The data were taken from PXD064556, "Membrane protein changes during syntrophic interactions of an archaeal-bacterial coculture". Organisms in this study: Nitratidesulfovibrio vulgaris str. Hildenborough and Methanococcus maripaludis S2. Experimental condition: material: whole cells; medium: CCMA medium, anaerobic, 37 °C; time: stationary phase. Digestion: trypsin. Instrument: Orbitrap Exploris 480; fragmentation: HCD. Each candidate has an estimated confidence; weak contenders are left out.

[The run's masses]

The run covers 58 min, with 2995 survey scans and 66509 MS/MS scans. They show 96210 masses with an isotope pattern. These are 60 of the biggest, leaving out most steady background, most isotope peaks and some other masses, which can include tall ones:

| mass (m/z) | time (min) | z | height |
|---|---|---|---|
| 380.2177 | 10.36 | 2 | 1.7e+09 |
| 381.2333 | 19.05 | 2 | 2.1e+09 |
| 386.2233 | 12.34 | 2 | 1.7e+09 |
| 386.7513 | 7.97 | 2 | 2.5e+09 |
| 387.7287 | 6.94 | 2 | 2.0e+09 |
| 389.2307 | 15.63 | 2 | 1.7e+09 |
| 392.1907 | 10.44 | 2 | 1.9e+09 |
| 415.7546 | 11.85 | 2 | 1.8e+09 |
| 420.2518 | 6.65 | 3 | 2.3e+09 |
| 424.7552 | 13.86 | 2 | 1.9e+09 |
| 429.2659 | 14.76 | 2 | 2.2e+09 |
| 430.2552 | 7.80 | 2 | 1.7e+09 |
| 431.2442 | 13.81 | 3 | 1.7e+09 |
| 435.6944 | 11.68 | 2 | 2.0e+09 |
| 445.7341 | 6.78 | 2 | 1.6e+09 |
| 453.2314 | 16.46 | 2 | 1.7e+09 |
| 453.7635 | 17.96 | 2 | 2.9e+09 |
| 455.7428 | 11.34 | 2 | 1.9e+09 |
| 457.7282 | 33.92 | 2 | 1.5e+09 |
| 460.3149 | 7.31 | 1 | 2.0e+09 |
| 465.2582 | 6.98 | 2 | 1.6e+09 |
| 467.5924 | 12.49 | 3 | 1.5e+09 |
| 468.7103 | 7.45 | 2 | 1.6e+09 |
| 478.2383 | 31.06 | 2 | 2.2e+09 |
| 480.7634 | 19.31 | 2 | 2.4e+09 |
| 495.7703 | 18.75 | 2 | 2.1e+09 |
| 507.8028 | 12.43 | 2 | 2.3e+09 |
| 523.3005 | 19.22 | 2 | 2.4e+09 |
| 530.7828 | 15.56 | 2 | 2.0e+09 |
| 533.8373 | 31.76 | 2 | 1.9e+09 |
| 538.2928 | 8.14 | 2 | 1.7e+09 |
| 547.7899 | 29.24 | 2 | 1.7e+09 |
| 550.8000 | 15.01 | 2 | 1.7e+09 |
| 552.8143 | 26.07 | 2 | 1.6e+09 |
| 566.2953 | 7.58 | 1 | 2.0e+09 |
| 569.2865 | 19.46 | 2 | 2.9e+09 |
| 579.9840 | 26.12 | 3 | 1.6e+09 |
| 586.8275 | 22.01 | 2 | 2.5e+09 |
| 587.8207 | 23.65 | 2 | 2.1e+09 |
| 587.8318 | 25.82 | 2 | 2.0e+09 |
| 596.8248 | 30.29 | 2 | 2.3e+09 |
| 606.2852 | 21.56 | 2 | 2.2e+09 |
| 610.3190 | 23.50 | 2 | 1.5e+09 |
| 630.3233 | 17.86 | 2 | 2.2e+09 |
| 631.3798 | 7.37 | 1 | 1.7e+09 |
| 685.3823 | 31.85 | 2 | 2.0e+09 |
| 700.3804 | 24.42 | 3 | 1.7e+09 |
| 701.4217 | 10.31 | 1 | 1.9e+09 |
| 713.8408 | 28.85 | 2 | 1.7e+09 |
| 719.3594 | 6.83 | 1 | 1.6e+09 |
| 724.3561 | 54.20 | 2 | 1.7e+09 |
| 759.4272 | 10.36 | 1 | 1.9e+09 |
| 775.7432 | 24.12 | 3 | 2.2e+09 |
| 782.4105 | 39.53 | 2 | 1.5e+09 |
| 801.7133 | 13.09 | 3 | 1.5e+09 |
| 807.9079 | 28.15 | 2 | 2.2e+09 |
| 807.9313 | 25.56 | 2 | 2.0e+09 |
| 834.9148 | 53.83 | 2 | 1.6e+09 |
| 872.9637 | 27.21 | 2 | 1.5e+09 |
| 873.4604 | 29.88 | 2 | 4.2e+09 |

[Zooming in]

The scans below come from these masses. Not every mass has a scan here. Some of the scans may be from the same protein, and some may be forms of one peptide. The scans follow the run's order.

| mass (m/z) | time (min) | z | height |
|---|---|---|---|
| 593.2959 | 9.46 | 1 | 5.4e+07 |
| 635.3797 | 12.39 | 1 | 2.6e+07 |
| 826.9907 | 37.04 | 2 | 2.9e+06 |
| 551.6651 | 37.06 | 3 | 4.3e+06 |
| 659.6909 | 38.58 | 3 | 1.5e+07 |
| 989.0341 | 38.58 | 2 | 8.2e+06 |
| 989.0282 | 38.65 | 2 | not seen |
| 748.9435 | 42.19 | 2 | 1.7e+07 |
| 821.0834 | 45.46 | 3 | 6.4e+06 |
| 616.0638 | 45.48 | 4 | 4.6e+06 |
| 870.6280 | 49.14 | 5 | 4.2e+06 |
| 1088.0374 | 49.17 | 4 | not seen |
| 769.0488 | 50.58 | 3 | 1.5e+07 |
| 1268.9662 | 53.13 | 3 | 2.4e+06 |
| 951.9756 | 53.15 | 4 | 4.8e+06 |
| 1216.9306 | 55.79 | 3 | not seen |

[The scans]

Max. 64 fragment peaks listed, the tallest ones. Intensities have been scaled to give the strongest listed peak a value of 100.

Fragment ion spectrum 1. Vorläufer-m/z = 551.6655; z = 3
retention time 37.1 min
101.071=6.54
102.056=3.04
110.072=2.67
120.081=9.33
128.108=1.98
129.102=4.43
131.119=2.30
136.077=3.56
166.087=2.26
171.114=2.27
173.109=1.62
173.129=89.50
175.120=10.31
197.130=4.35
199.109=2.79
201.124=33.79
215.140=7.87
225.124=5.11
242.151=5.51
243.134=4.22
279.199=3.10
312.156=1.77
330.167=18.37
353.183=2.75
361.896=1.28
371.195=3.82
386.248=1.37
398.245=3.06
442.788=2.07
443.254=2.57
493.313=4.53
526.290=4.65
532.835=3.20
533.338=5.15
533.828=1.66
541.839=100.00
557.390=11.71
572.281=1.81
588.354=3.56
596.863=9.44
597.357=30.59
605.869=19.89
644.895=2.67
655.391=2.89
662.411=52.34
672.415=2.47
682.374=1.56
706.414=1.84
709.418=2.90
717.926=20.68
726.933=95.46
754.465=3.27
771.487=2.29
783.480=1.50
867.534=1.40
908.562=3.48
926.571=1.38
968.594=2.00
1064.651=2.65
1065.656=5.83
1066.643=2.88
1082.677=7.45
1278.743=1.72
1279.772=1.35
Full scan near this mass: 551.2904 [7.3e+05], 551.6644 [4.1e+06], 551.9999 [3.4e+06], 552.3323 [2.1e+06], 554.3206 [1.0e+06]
Fragment ions: 101.07 -> Imm-Q; 102.06 -> Imm-E; 171.11 -> internal PT-CO; 173.13 -> a2+; 175.12 -> y1+; 197.13 -> internal TI-H2O; 199.11 -> internal PT; 201.12 -> b2+; 215.14 -> internal TI; 225.12 -> internal LE-H2O; 242.15 -> internal LQ; 243.13 -> internal LE; 279.20 -> y4++; 312.16 -> b3-H2O+; 330.17 -> b3+; 353.18 -> internal ELQ-H2O; 371.20 -> internal ELQ; 386.25 -> y6++; 442.79 -> y7++; 443.25 -> b4+; 493.31 -> y8++; 526.29 -> internal PTIVD; 532.84 -> y9-H2O++; 541.84 -> y9++; 557.39 -> y4+; 596.86 -> y10-H2O++; 597.36 -> y10-NH3++; 605.87 -> y10++; 655.39 -> y5-NH3+; 662.41 -> y11++; 672.42 -> y5+; 717.93 -> y12-H2O++; 726.93 -> y12++; 754.47 -> y6-NH3+; 771.49 -> y6+; 783.48 -> y13++; 968.59 -> y8-NH3+; 1082.68 -> y9+
Candidate: SLELQPTIVDLIRR, probability 99%

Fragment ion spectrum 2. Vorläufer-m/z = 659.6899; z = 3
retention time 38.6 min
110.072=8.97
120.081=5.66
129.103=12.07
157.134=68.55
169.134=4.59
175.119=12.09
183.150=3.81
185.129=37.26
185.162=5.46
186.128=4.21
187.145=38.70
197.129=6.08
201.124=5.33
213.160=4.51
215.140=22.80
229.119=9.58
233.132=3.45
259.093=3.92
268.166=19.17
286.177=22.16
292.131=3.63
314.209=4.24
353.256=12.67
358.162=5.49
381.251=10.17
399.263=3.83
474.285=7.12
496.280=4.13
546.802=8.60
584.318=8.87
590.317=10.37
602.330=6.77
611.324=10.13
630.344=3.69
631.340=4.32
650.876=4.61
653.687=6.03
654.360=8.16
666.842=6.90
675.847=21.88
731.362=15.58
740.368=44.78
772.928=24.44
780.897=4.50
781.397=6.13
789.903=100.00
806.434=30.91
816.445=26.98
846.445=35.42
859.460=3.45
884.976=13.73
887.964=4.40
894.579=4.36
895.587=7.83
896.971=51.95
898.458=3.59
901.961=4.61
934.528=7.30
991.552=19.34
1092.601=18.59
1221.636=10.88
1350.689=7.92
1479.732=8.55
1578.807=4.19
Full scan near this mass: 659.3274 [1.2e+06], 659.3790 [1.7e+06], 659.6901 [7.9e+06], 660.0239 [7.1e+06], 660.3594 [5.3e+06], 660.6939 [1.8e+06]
Fragment ions: 120.08 -> Imm-F; 157.13 -> a2+; 175.12 -> y1+; 185.13 -> b2+; 187.15 -> internal LT-CO; 197.13 -> internal LT-H2O; 201.12 -> internal VE-CO; 213.16 -> internal IV; 215.14 -> internal LT; 229.12 -> internal VE; 259.09 -> internal EE; 268.17 -> b3-H2O+; 286.18 -> b3+; 314.21 -> internal TIV; 358.16 -> internal VEE; 381.25 -> b4-H2O+; 399.26 -> b4+; 474.29 -> y3+; 496.28 -> y8++; 546.80 -> y9++; 611.32 -> y10++; 653.69 -> precursor-H2O+++; 666.84 -> y11-H2O++; 675.85 -> y11++; 731.36 -> y12-H2O++; 740.37 -> y12++; 780.90 -> y13-H2O++; 781.40 -> y13-NH3++; 789.90 -> y13++; 806.43 -> y6+; 846.45 -> y14++; 887.96 -> y15-H2O++; 896.97 -> y15++; 934.53 -> y7+; 991.55 -> y8+; 1092.60 -> y9+; 1221.64 -> y10+; 1350.69 -> y11+; 1479.73 -> y12+; 1578.81 -> y13+
Candidate: ALTIVEEETGKFGQWLR, probability 99%

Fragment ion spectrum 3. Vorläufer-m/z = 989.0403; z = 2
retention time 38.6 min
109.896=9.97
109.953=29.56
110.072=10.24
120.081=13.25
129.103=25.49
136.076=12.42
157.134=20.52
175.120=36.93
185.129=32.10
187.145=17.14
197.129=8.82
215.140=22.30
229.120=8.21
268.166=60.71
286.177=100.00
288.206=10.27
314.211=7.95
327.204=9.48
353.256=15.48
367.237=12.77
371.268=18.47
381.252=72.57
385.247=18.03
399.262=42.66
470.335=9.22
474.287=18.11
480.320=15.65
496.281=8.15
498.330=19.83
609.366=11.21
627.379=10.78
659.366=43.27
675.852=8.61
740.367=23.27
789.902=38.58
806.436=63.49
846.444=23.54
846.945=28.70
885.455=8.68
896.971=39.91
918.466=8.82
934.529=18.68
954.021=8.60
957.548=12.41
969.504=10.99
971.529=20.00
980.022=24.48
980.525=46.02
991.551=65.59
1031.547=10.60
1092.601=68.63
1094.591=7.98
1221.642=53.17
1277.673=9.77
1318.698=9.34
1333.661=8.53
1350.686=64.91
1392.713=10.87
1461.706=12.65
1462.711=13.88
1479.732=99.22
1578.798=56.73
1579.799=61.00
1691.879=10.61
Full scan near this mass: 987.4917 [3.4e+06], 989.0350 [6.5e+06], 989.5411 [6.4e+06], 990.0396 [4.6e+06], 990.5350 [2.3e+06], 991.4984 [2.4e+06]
Same neutral mass as scan 2, at another charge and at about the same time. Recurring here: scan 2's y11+, y11++, y12+, y12++, y13+, y13++, y14++ and y15++.
Fragment ions: 120.08 -> Imm-F; 157.13 -> a2+; 175.12 -> y1+; 185.13 -> b2+; 187.15 -> internal LT-CO; 197.13 -> internal LT-H2O; 215.14 -> internal LT; 229.12 -> internal VE; 268.17 -> b3-H2O+; 286.18 -> b3+; 288.21 -> y2+; 314.21 -> internal TIV; 371.27 -> a4+; 381.25 -> b4-H2O+; 399.26 -> b4+; 470.34 -> a5+; 474.29 -> y3+; 480.32 -> b5-H2O+; 496.28 -> y8++; 498.33 -> b5+; 609.37 -> b6-H2O+; 627.38 -> b6+; 659.37 -> y5+; 675.85 -> y11++; 740.37 -> y12++; 789.90 -> y13++; 806.44 -> y6+; 846.44 -> y14++; 846.95 -> y14++ iso1; 885.46 -> b8+; 896.97 -> y15++; 934.53 -> y7+; 980.02 -> precursor-H2O++; 980.53 -> precursor-NH3++; 991.55 -> y8+; 1092.60 -> y9+; 1221.64 -> y10+; 1318.70 -> b12+; 1333.66 -> y11-NH3+; 1350.69 -> y11+; 1461.71 -> y12-H2O+; 1462.71 -> y12-NH3+; 1479.73 -> y12+; 1578.80 -> y13+; 1579.80 -> y13+ iso1; 1691.88 -> y14+
Candidate: ALTIVEEETGKFGQWLR, probability 90%

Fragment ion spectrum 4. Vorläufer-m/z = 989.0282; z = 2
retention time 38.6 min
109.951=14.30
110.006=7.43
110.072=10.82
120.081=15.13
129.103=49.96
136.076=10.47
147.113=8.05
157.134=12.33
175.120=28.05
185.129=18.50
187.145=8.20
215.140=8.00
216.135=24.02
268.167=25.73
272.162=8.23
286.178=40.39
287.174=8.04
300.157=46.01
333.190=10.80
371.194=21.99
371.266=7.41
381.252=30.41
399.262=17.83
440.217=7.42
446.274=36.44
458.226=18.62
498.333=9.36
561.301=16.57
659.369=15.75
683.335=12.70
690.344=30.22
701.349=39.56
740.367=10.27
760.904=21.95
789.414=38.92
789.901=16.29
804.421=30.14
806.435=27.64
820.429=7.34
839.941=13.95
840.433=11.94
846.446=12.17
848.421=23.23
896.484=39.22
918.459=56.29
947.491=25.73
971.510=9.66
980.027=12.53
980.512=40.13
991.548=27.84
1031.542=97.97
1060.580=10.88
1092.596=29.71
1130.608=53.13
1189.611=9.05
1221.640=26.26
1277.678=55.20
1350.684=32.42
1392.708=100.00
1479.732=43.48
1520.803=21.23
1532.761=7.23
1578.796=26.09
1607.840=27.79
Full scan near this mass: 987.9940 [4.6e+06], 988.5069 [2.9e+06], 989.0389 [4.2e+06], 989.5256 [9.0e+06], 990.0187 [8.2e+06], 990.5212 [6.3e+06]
Same neutral mass as scan 2, in a different charge state and at about the same time. Recurring here: scan 2's y9+, y10+, y11+, y12+, y12++, y13+, y13++ and y14++.
Fragment ions: 120.08 -> Imm-F; 157.13 -> a2+; 175.12 -> y1+; 185.13 -> b2+; 268.17 -> b3-H2O+; 286.18 -> b3+; 287.17 -> internal TGK; 371.27 -> a4+; 381.25 -> b4-H2O+; 399.26 -> b4+; 498.33 -> b5+; 659.37 -> y5+; 740.37 -> y12++; 789.41 -> y6-NH3+; 789.90 -> y13++; 806.44 -> y6+; 846.45 -> y14++; 980.03 -> precursor-H2O++; 980.51 -> precursor-NH3++; 991.55 -> y8+; 1092.60 -> y9+; 1221.64 -> y10+; 1350.68 -> y11+; 1479.73 -> y12+; 1578.80 -> y13+
Candidate: ALTIVEEETGKFGQWLR, probability 99%
Apparently also in the isolation window: ADLASKDFVLEVEDLSAR [z=2] - 300.16 -> b3+; 333.19 -> y3+; 371.19 -> b4+; 446.27 -> y4+; 458.23 -> b5+; 561.30 -> y5+; 690.34 -> y6+; 701.35 -> b7+; 848.42 -> b8+; 918.46 -> y8+; 947.49 -> b9+; 1031.54 -> y9+; 1130.61 -> y10+; 1189.61 -> b11+; 1277.68 -> y11+; 1392.71 -> y12+; 1520.80 -> y13+; 1532.76 -> b14+; 1607.84 -> y14+

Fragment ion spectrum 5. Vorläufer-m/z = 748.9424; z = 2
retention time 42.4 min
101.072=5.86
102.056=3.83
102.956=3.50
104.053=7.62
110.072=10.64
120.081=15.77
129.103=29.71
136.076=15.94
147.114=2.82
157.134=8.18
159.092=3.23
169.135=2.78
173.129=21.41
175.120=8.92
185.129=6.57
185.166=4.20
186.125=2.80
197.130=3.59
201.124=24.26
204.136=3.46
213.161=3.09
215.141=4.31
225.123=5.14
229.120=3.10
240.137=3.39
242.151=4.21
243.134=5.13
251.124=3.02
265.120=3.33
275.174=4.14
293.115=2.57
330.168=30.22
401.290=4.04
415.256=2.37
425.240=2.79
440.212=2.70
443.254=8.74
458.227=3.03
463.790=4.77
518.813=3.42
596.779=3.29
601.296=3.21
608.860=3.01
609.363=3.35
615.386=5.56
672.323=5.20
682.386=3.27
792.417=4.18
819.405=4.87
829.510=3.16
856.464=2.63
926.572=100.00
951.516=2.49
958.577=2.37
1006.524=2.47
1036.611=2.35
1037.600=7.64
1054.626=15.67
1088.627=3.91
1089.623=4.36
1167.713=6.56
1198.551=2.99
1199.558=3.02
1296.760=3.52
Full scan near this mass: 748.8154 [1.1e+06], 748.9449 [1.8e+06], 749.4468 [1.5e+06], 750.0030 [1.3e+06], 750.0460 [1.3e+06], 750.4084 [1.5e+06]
Against scan 1, the neutral mass is about 156.10 Da lighter. Shared peaks include that scan's b2+, b3+, b4+ and y1+. Shifted by that mass, divided by the ion's charge: that scan's y4+ to 401.29 (y3+ here), y6+ to 615.39 (y5+ here), y9+ to 926.57 (y8+ here), y9++ to 463.79 (y8++ here).
Fragment ions: 101.07 -> Imm-Q; 102.06 -> Imm-E; 173.13 -> a2+; 175.12 -> y1+; 185.17 -> internal IV-CO; 197.13 -> internal TI-H2O; 201.12 -> b2+; 213.16 -> internal IV; 215.14 -> internal TI; 225.12 -> internal LE-H2O; 229.12 -> internal DL; 242.15 -> internal LQ; 243.13 -> internal LE; 330.17 -> b3+; 401.29 -> y3+; 415.26 -> a4+; 425.24 -> b4-H2O+; 443.25 -> b4+; 463.79 -> y8++; 518.81 -> y9-H2O++; 615.39 -> y5+; 926.57 -> y8+; 1036.61 -> y9-H2O+; 1037.60 -> y9-NH3+; 1054.63 -> y9+; 1167.71 -> y10+; 1296.76 -> y11+
Candidate: SLELQPTIVDLIR, probability 99%

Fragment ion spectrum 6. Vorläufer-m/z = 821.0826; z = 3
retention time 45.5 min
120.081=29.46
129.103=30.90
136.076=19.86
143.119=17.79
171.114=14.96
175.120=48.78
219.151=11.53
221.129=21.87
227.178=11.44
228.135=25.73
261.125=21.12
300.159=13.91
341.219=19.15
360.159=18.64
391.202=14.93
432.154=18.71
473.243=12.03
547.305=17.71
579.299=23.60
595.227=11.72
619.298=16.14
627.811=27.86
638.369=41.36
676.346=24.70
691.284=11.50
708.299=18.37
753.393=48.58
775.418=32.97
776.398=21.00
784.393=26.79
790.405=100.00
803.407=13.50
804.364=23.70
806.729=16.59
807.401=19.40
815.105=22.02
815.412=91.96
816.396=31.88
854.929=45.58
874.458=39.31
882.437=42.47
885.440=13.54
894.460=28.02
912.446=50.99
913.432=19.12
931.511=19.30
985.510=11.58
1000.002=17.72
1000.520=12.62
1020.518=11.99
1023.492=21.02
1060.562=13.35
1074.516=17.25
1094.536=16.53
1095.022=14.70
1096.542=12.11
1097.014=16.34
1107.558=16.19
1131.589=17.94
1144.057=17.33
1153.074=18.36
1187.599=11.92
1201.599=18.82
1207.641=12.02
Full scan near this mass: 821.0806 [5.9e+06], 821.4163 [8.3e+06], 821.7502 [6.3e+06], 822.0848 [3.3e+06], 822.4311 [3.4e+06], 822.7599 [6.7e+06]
Fragment ions: 175.12 -> y1+; 300.16 -> internal DAL; 579.30 -> y5+; 619.30 -> b11-NH3++; 627.81 -> b11++; 638.37 -> b6+; 753.39 -> b7+; 784.39 -> b14++; 790.41 -> y14++; 815.41 -> precursor-NH3+++; 854.93 -> y15++; 882.44 -> b8+; 885.44 -> b16++; 894.46 -> y8+; 912.45 -> y16++; 985.51 -> b18++; 1023.49 -> y9+; 1094.54 -> b20++; 1096.54 -> y20++; 1144.06 -> b21++; 1153.07 -> y21++; 1207.64 -> y11+
Candidate: RLGPVDDETRDALEAMLSSMVR, probability 99%
Apparently also in the isolation window: GIAPDFIPEKYVAEGVVEGMLAR [z=3] - 171.11 -> b2+; 547.31 -> y5+; 676.35 -> y6+; 775.42 -> y7+; 931.51 -> y9+; 1131.59 -> y11+

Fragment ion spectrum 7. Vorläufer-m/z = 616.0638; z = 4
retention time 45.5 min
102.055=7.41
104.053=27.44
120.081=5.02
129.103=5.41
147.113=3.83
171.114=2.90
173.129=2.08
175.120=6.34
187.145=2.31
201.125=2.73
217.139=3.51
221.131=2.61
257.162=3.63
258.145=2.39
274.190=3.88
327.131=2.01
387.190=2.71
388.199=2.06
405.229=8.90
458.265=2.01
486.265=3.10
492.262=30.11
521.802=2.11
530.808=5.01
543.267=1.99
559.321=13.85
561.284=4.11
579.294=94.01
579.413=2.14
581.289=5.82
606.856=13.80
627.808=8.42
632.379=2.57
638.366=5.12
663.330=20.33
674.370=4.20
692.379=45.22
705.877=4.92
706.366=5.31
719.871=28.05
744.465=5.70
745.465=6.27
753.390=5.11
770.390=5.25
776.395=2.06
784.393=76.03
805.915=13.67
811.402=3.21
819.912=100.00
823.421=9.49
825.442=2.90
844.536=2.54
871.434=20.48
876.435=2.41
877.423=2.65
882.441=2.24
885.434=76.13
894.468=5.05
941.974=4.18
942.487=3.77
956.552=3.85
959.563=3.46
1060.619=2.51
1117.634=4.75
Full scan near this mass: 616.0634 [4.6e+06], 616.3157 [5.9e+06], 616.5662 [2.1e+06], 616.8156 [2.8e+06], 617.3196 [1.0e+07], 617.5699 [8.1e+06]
Same neutral mass as scan 6, at another charge and at about the same time. Shared peaks include scan 6's b6+, b7+, b8+, b11++, b14++, b16++, y1+ and y5+.
Fragment ions: 102.06 -> Imm-E; 104.05 -> Imm-M; 171.11 -> internal LG; 173.13 -> internal LS-CO; 175.12 -> y1+; 201.13 -> internal LS; 257.16 -> y2-NH3+; 274.19 -> y2+; 388.20 -> y3-NH3+; 405.23 -> y3+; 492.26 -> y4+; 561.28 -> y5-H2O+; 579.29 -> y5+; 627.81 -> b11++; 638.37 -> b6+; 663.33 -> b12++; 674.37 -> y6-H2O+; 692.38 -> y6+; 719.87 -> b13++; 753.39 -> b7+; 784.39 -> b14++; 811.40 -> b15-NH3++; 819.91 -> b15++; 823.42 -> y7+; 882.44 -> b8+; 885.43 -> b16++; 941.97 -> b17++
Candidate: RLGPVDDETRDALEAMLSSMVR, probability 99%

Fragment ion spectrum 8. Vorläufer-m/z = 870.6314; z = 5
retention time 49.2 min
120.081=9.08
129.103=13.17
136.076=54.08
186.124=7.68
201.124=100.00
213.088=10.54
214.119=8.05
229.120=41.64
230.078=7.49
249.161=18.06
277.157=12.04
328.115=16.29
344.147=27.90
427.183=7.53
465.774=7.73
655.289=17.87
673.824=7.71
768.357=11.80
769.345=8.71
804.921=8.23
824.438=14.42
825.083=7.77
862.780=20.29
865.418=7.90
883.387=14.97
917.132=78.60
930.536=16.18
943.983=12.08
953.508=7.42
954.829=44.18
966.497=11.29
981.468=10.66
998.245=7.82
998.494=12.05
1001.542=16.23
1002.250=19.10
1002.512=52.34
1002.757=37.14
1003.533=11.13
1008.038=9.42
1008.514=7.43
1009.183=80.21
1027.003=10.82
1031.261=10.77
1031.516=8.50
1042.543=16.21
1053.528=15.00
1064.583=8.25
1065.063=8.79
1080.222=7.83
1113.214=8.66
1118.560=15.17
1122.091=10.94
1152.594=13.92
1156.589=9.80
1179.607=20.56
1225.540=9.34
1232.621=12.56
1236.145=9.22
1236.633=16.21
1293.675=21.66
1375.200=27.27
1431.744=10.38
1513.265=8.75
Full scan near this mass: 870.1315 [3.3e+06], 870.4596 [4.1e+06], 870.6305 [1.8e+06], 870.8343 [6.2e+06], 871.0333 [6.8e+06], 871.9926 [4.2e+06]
Fragment ions: 129.10 -> y1-H2O+; 136.08 -> Imm-Y; 186.12 -> internal VN-CO; 201.12 -> a2+; 213.09 -> internal DP; 214.12 -> internal VN; 229.12 -> b2+; 230.08 -> internal DN; 249.16 -> internal YL-CO; 277.16 -> internal YL; 328.12 -> internal DPD; 344.15 -> b3+; 427.18 -> internal DPDV; 655.29 -> b6+; 769.35 -> b7+; 824.44 -> y21+++; 862.78 -> y22+++; 883.39 -> b8+; 917.13 -> y23+++; 943.98 -> y16++; 954.83 -> y24+++; 1003.53 -> y8+; 1008.04 -> y17++; 1009.18 -> y25+++; 1064.58 -> y18++; 1080.22 -> y27+++; 1118.56 -> y28+++; 1122.09 -> y19++; 1179.61 -> y20++; 1225.54 -> b11+; 1236.15 -> y21++; 1293.68 -> y22++; 1375.20 -> y23++; 1431.74 -> y24++; 1513.27 -> y25++
Candidate: DIDPDVNNLDNVYLYDIDDLKEVVEENLAQRREEASK, probability 99%

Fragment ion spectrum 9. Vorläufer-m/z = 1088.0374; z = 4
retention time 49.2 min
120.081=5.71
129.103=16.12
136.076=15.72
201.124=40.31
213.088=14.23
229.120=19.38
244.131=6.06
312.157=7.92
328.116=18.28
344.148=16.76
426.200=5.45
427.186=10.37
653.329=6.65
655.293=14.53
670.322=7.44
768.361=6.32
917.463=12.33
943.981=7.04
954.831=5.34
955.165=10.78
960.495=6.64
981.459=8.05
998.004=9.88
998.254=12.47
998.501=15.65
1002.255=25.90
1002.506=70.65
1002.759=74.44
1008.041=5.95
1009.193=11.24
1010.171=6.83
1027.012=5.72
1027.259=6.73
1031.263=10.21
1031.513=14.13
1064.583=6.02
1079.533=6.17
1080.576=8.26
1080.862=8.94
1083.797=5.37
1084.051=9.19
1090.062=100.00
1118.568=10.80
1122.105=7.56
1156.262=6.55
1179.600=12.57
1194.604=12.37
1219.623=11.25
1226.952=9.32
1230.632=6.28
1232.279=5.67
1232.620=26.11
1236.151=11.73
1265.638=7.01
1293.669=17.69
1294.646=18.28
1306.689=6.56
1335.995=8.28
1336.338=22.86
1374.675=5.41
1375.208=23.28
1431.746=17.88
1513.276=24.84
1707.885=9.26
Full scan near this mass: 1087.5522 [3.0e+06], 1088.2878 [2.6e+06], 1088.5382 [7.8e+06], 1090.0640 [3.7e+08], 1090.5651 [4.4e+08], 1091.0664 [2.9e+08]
The same neutral mass as scan 8, at another charge and at about the same time. Recurring here: scan 8's y21++, y22++, y23++, y24++, y24+++, y25++, y25+++ and y28+++.
Fragment ions: 129.10 -> y1-H2O+; 136.08 -> Imm-Y; 201.12 -> a2+; 229.12 -> b2+; 312.16 -> internal PDV; 328.12 -> internal DPD; 344.15 -> b3+; 426.20 -> internal PDVN; 427.19 -> internal DPDV; 653.33 -> internal PDVNNL; 655.29 -> b6+; 943.98 -> y16++; 954.83 -> y24+++; 955.17 -> y24+++ iso1; 1002.26 -> y34++++; 1002.51 -> y34++++ iso1; 1002.76 -> y34++++ iso2; 1008.04 -> y17++; 1009.19 -> y25+++; 1064.58 -> y18++; 1083.80 -> precursor-NH3++++; 1084.05 -> precursor-NH3++++ iso1; 1118.57 -> y28+++; 1122.11 -> y19++; 1156.26 -> y29+++; 1179.60 -> y20++; 1232.28 -> y31+++; 1236.15 -> y21++; 1293.67 -> y22++; 1336.00 -> y34+++; 1336.34 -> y34+++ iso1; 1375.21 -> y23++; 1431.75 -> y24++; 1513.28 -> y25++
Candidate: DIDPDVNNLDNVYLYDIDDLKEVVEENLAQRREEASK, probability 90%

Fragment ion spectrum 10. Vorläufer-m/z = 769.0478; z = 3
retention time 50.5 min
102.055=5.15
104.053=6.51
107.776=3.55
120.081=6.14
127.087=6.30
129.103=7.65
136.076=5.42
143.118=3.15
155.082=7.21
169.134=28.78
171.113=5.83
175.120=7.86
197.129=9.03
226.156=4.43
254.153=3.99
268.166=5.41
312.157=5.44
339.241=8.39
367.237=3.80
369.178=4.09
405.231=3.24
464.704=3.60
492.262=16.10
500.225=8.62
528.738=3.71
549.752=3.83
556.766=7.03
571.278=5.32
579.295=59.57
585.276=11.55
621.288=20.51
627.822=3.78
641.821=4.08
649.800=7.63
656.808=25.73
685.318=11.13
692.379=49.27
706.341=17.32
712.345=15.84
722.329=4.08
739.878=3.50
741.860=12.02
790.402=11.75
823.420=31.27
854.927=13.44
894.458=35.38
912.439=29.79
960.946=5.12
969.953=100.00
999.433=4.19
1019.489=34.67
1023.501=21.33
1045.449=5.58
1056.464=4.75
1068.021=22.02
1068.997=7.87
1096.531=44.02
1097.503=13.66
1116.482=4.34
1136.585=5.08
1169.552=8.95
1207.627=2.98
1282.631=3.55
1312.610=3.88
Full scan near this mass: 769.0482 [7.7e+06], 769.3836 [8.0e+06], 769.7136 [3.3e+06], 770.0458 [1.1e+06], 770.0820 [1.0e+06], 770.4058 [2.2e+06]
Compared with scan 6, the neutral mass is about 156.10 Da lighter. Shared peaks include that scan's y5+, y8+, y9+, y11+, y14++, y15++, y16++ and y20++. Shifted by that mass, divided by the ion's charge: scan 6's b14++ to 706.34 (b13++ here).
Fragment ions: 102.06 -> Imm-E; 104.05 -> Imm-M; 127.09 -> internal GP-CO; 143.12 -> a2+; 155.08 -> internal GP; 169.13 -> internal PV-CO; 171.11 -> b2+; 175.12 -> y1+; 197.13 -> internal PV; 254.15 -> internal GPV; 268.17 -> b3+; 312.16 -> internal PVD; 339.24 -> a4+; 367.24 -> b4+; 369.18 -> internal GPVD; 405.23 -> y3+; 492.26 -> y4+; 579.30 -> y5+; 585.28 -> b11++; 641.82 -> b12++; 692.38 -> y6+; 706.34 -> b13++; 712.35 -> y19+++; 739.88 -> y13++; 741.86 -> b14++; 790.40 -> y14++; 823.42 -> y7+; 854.93 -> y15++; 894.46 -> y8+; 912.44 -> y16++; 960.95 -> y17-H2O++; 969.95 -> y17++; 1019.49 -> y18++; 1023.50 -> y9+; 1068.02 -> y19++; 1096.53 -> y20++; 1136.59 -> y10+; 1169.55 -> b11+; 1207.63 -> y11+; 1282.63 -> b12+
Candidate: LGPVDDETRDALEAMLSSMVR, probability 99%

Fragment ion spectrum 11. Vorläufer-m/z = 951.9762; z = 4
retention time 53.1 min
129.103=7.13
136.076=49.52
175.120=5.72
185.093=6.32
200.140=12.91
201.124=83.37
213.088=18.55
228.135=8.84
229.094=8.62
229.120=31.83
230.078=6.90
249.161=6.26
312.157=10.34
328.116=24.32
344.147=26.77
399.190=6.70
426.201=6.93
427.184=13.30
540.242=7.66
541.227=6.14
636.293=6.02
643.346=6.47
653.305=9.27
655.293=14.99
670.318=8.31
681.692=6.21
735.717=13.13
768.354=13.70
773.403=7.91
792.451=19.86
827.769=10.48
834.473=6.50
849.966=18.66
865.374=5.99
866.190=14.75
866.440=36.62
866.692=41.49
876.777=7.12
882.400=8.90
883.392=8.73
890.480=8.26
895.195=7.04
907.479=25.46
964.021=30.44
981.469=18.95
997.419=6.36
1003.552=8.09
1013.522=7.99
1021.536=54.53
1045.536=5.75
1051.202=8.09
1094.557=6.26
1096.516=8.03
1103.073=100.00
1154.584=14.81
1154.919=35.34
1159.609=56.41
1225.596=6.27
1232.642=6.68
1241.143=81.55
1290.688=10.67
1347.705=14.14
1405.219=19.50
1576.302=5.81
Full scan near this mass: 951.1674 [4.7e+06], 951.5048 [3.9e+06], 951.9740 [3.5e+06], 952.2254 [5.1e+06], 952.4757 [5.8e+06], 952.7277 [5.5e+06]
Compared with scan 9, the neutral mass is about 544.24 Da lighter. Recurring here: that scan's b2+, b3+ and b6+. Shifted by that mass, divided by the ion's charge: that scan's y18++ to 792.45 (y13++ here), y19++ to 849.97 (y14++ here), y20++ to 907.48 (y15++ here), y21++ to 964.02 (y16++ here), y22++ to 1021.54 (y17++ here).
Fragment ions: 136.08 -> Imm-Y; 175.12 -> y1+; 185.09 -> internal DP-CO; 200.14 -> internal NL-CO; 201.12 -> a2+; 213.09 -> internal DP; 228.14 -> internal NL; 229.09 -> internal NN; 229.12 -> b2+; 230.08 -> internal DN; 312.16 -> internal PDV; 328.12 -> internal DPD; 344.15 -> b3+; 426.20 -> internal PDVN; 427.18 -> internal DPDV; 540.24 -> internal PDVNN; 655.29 -> b6+; 735.72 -> y18+++; 773.40 -> y19+++; 792.45 -> y13++; 827.77 -> y20+++; 849.97 -> y14++; 865.37 -> b8-H2O+; 866.19 -> y29++++; 866.44 -> y29++++ iso1; 866.69 -> y29++++ iso2; 883.39 -> b8+; 907.48 -> y15++; 964.02 -> y16++; 1021.54 -> y17++; 1094.56 -> y18-NH3++; 1103.07 -> y18++; 1154.58 -> y29+++; 1154.92 -> y29+++ iso1; 1159.61 -> y19++; 1232.64 -> y20-NH3++; 1241.14 -> y20++; 1290.69 -> y21++; 1347.71 -> y22++; 1405.22 -> y23++
Candidate: DIDPDVNNLDNVYLYDIDDLKEVVEENLAQRR, probability 99%

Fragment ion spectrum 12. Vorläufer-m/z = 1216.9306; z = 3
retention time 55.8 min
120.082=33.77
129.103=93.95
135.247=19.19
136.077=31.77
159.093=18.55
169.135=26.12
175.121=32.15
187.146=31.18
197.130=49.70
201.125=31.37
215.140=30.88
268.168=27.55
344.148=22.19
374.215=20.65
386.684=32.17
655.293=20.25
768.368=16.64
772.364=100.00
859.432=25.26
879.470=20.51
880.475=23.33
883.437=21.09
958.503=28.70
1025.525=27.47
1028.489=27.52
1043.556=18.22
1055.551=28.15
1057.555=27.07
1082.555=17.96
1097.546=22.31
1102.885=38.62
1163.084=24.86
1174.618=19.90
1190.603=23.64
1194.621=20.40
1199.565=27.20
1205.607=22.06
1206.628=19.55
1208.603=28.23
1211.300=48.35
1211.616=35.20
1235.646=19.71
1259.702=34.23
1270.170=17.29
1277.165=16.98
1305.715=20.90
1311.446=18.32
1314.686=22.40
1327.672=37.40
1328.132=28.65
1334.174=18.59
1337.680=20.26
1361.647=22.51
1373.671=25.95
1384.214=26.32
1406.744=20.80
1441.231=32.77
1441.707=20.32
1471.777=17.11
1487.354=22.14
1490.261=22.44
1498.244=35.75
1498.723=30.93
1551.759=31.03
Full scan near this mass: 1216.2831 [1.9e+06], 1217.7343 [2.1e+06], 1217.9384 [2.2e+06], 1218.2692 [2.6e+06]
Relative to scan 11, this peptide measures about 156.11 Da lighter. The peaks in common include that scan's b3+, b6+ and y1+. Shifted by that mass, divided by the ion's charge: that scan's y20++ to 1163.08 (y19++ here).
Fragment ions: 136.08 -> Imm-Y; 175.12 -> y1+; 201.13 -> a2+; 344.15 -> b3+; 374.22 -> y3+; 655.29 -> b6+; 859.43 -> y7+; 958.50 -> y8+; 1057.56 -> y9+; 1163.08 -> y19++; 1314.69 -> y11+
Candidate: DIDPDVNNLDNVYLYDIDDLKEVVEENLAQR, probability 90%

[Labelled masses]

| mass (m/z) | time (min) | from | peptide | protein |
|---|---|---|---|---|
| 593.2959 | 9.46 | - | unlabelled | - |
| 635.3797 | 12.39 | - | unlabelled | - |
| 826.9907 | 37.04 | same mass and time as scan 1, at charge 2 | SLELQPTIVDLIRR | hemA |
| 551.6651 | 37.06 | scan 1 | SLELQPTIVDLIRR | hemA |
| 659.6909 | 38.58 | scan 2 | ALTIVEEETGKFGQWLR | hemA |
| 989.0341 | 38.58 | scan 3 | ALTIVEEETGKFGQWLR | hemA |
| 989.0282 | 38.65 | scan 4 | ALTIVEEETGKFGQWLR | hemA |
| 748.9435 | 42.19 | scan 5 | SLELQPTIVDLIR | hemA |
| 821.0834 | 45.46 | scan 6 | RLGPVDDETRDALEAMLSSMVR | hemA |
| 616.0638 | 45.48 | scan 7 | RLGPVDDETRDALEAMLSSMVR | hemA |
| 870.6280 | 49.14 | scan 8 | DIDPDVNNLDNVYLYDIDDLKEVVEENLAQRREEASK | hemA |
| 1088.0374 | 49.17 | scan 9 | DIDPDVNNLDNVYLYDIDDLKEVVEENLAQRREEASK | hemA |
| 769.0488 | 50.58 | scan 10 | LGPVDDETRDALEAMLSSMVR | hemA |
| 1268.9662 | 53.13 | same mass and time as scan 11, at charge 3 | DIDPDVNNLDNVYLYDIDDLKEVVEENLAQRR | hemA |
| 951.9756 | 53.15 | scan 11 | DIDPDVNNLDNVYLYDIDDLKEVVEENLAQRR | hemA |
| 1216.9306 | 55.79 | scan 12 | DIDPDVNNLDNVYLYDIDDLKEVVEENLAQR | hemA |

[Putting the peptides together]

- Scans 1, 2, 3, 4, 5, 6, 7, 8, 9, 10, 11 and 12: 8 peptides of Glutamyl-tRNA reductase (hemA, Q72C23, Nitratidesulfovibrio vulgaris). These scans cover residues 284-351 and 366-387 of its 440 residues.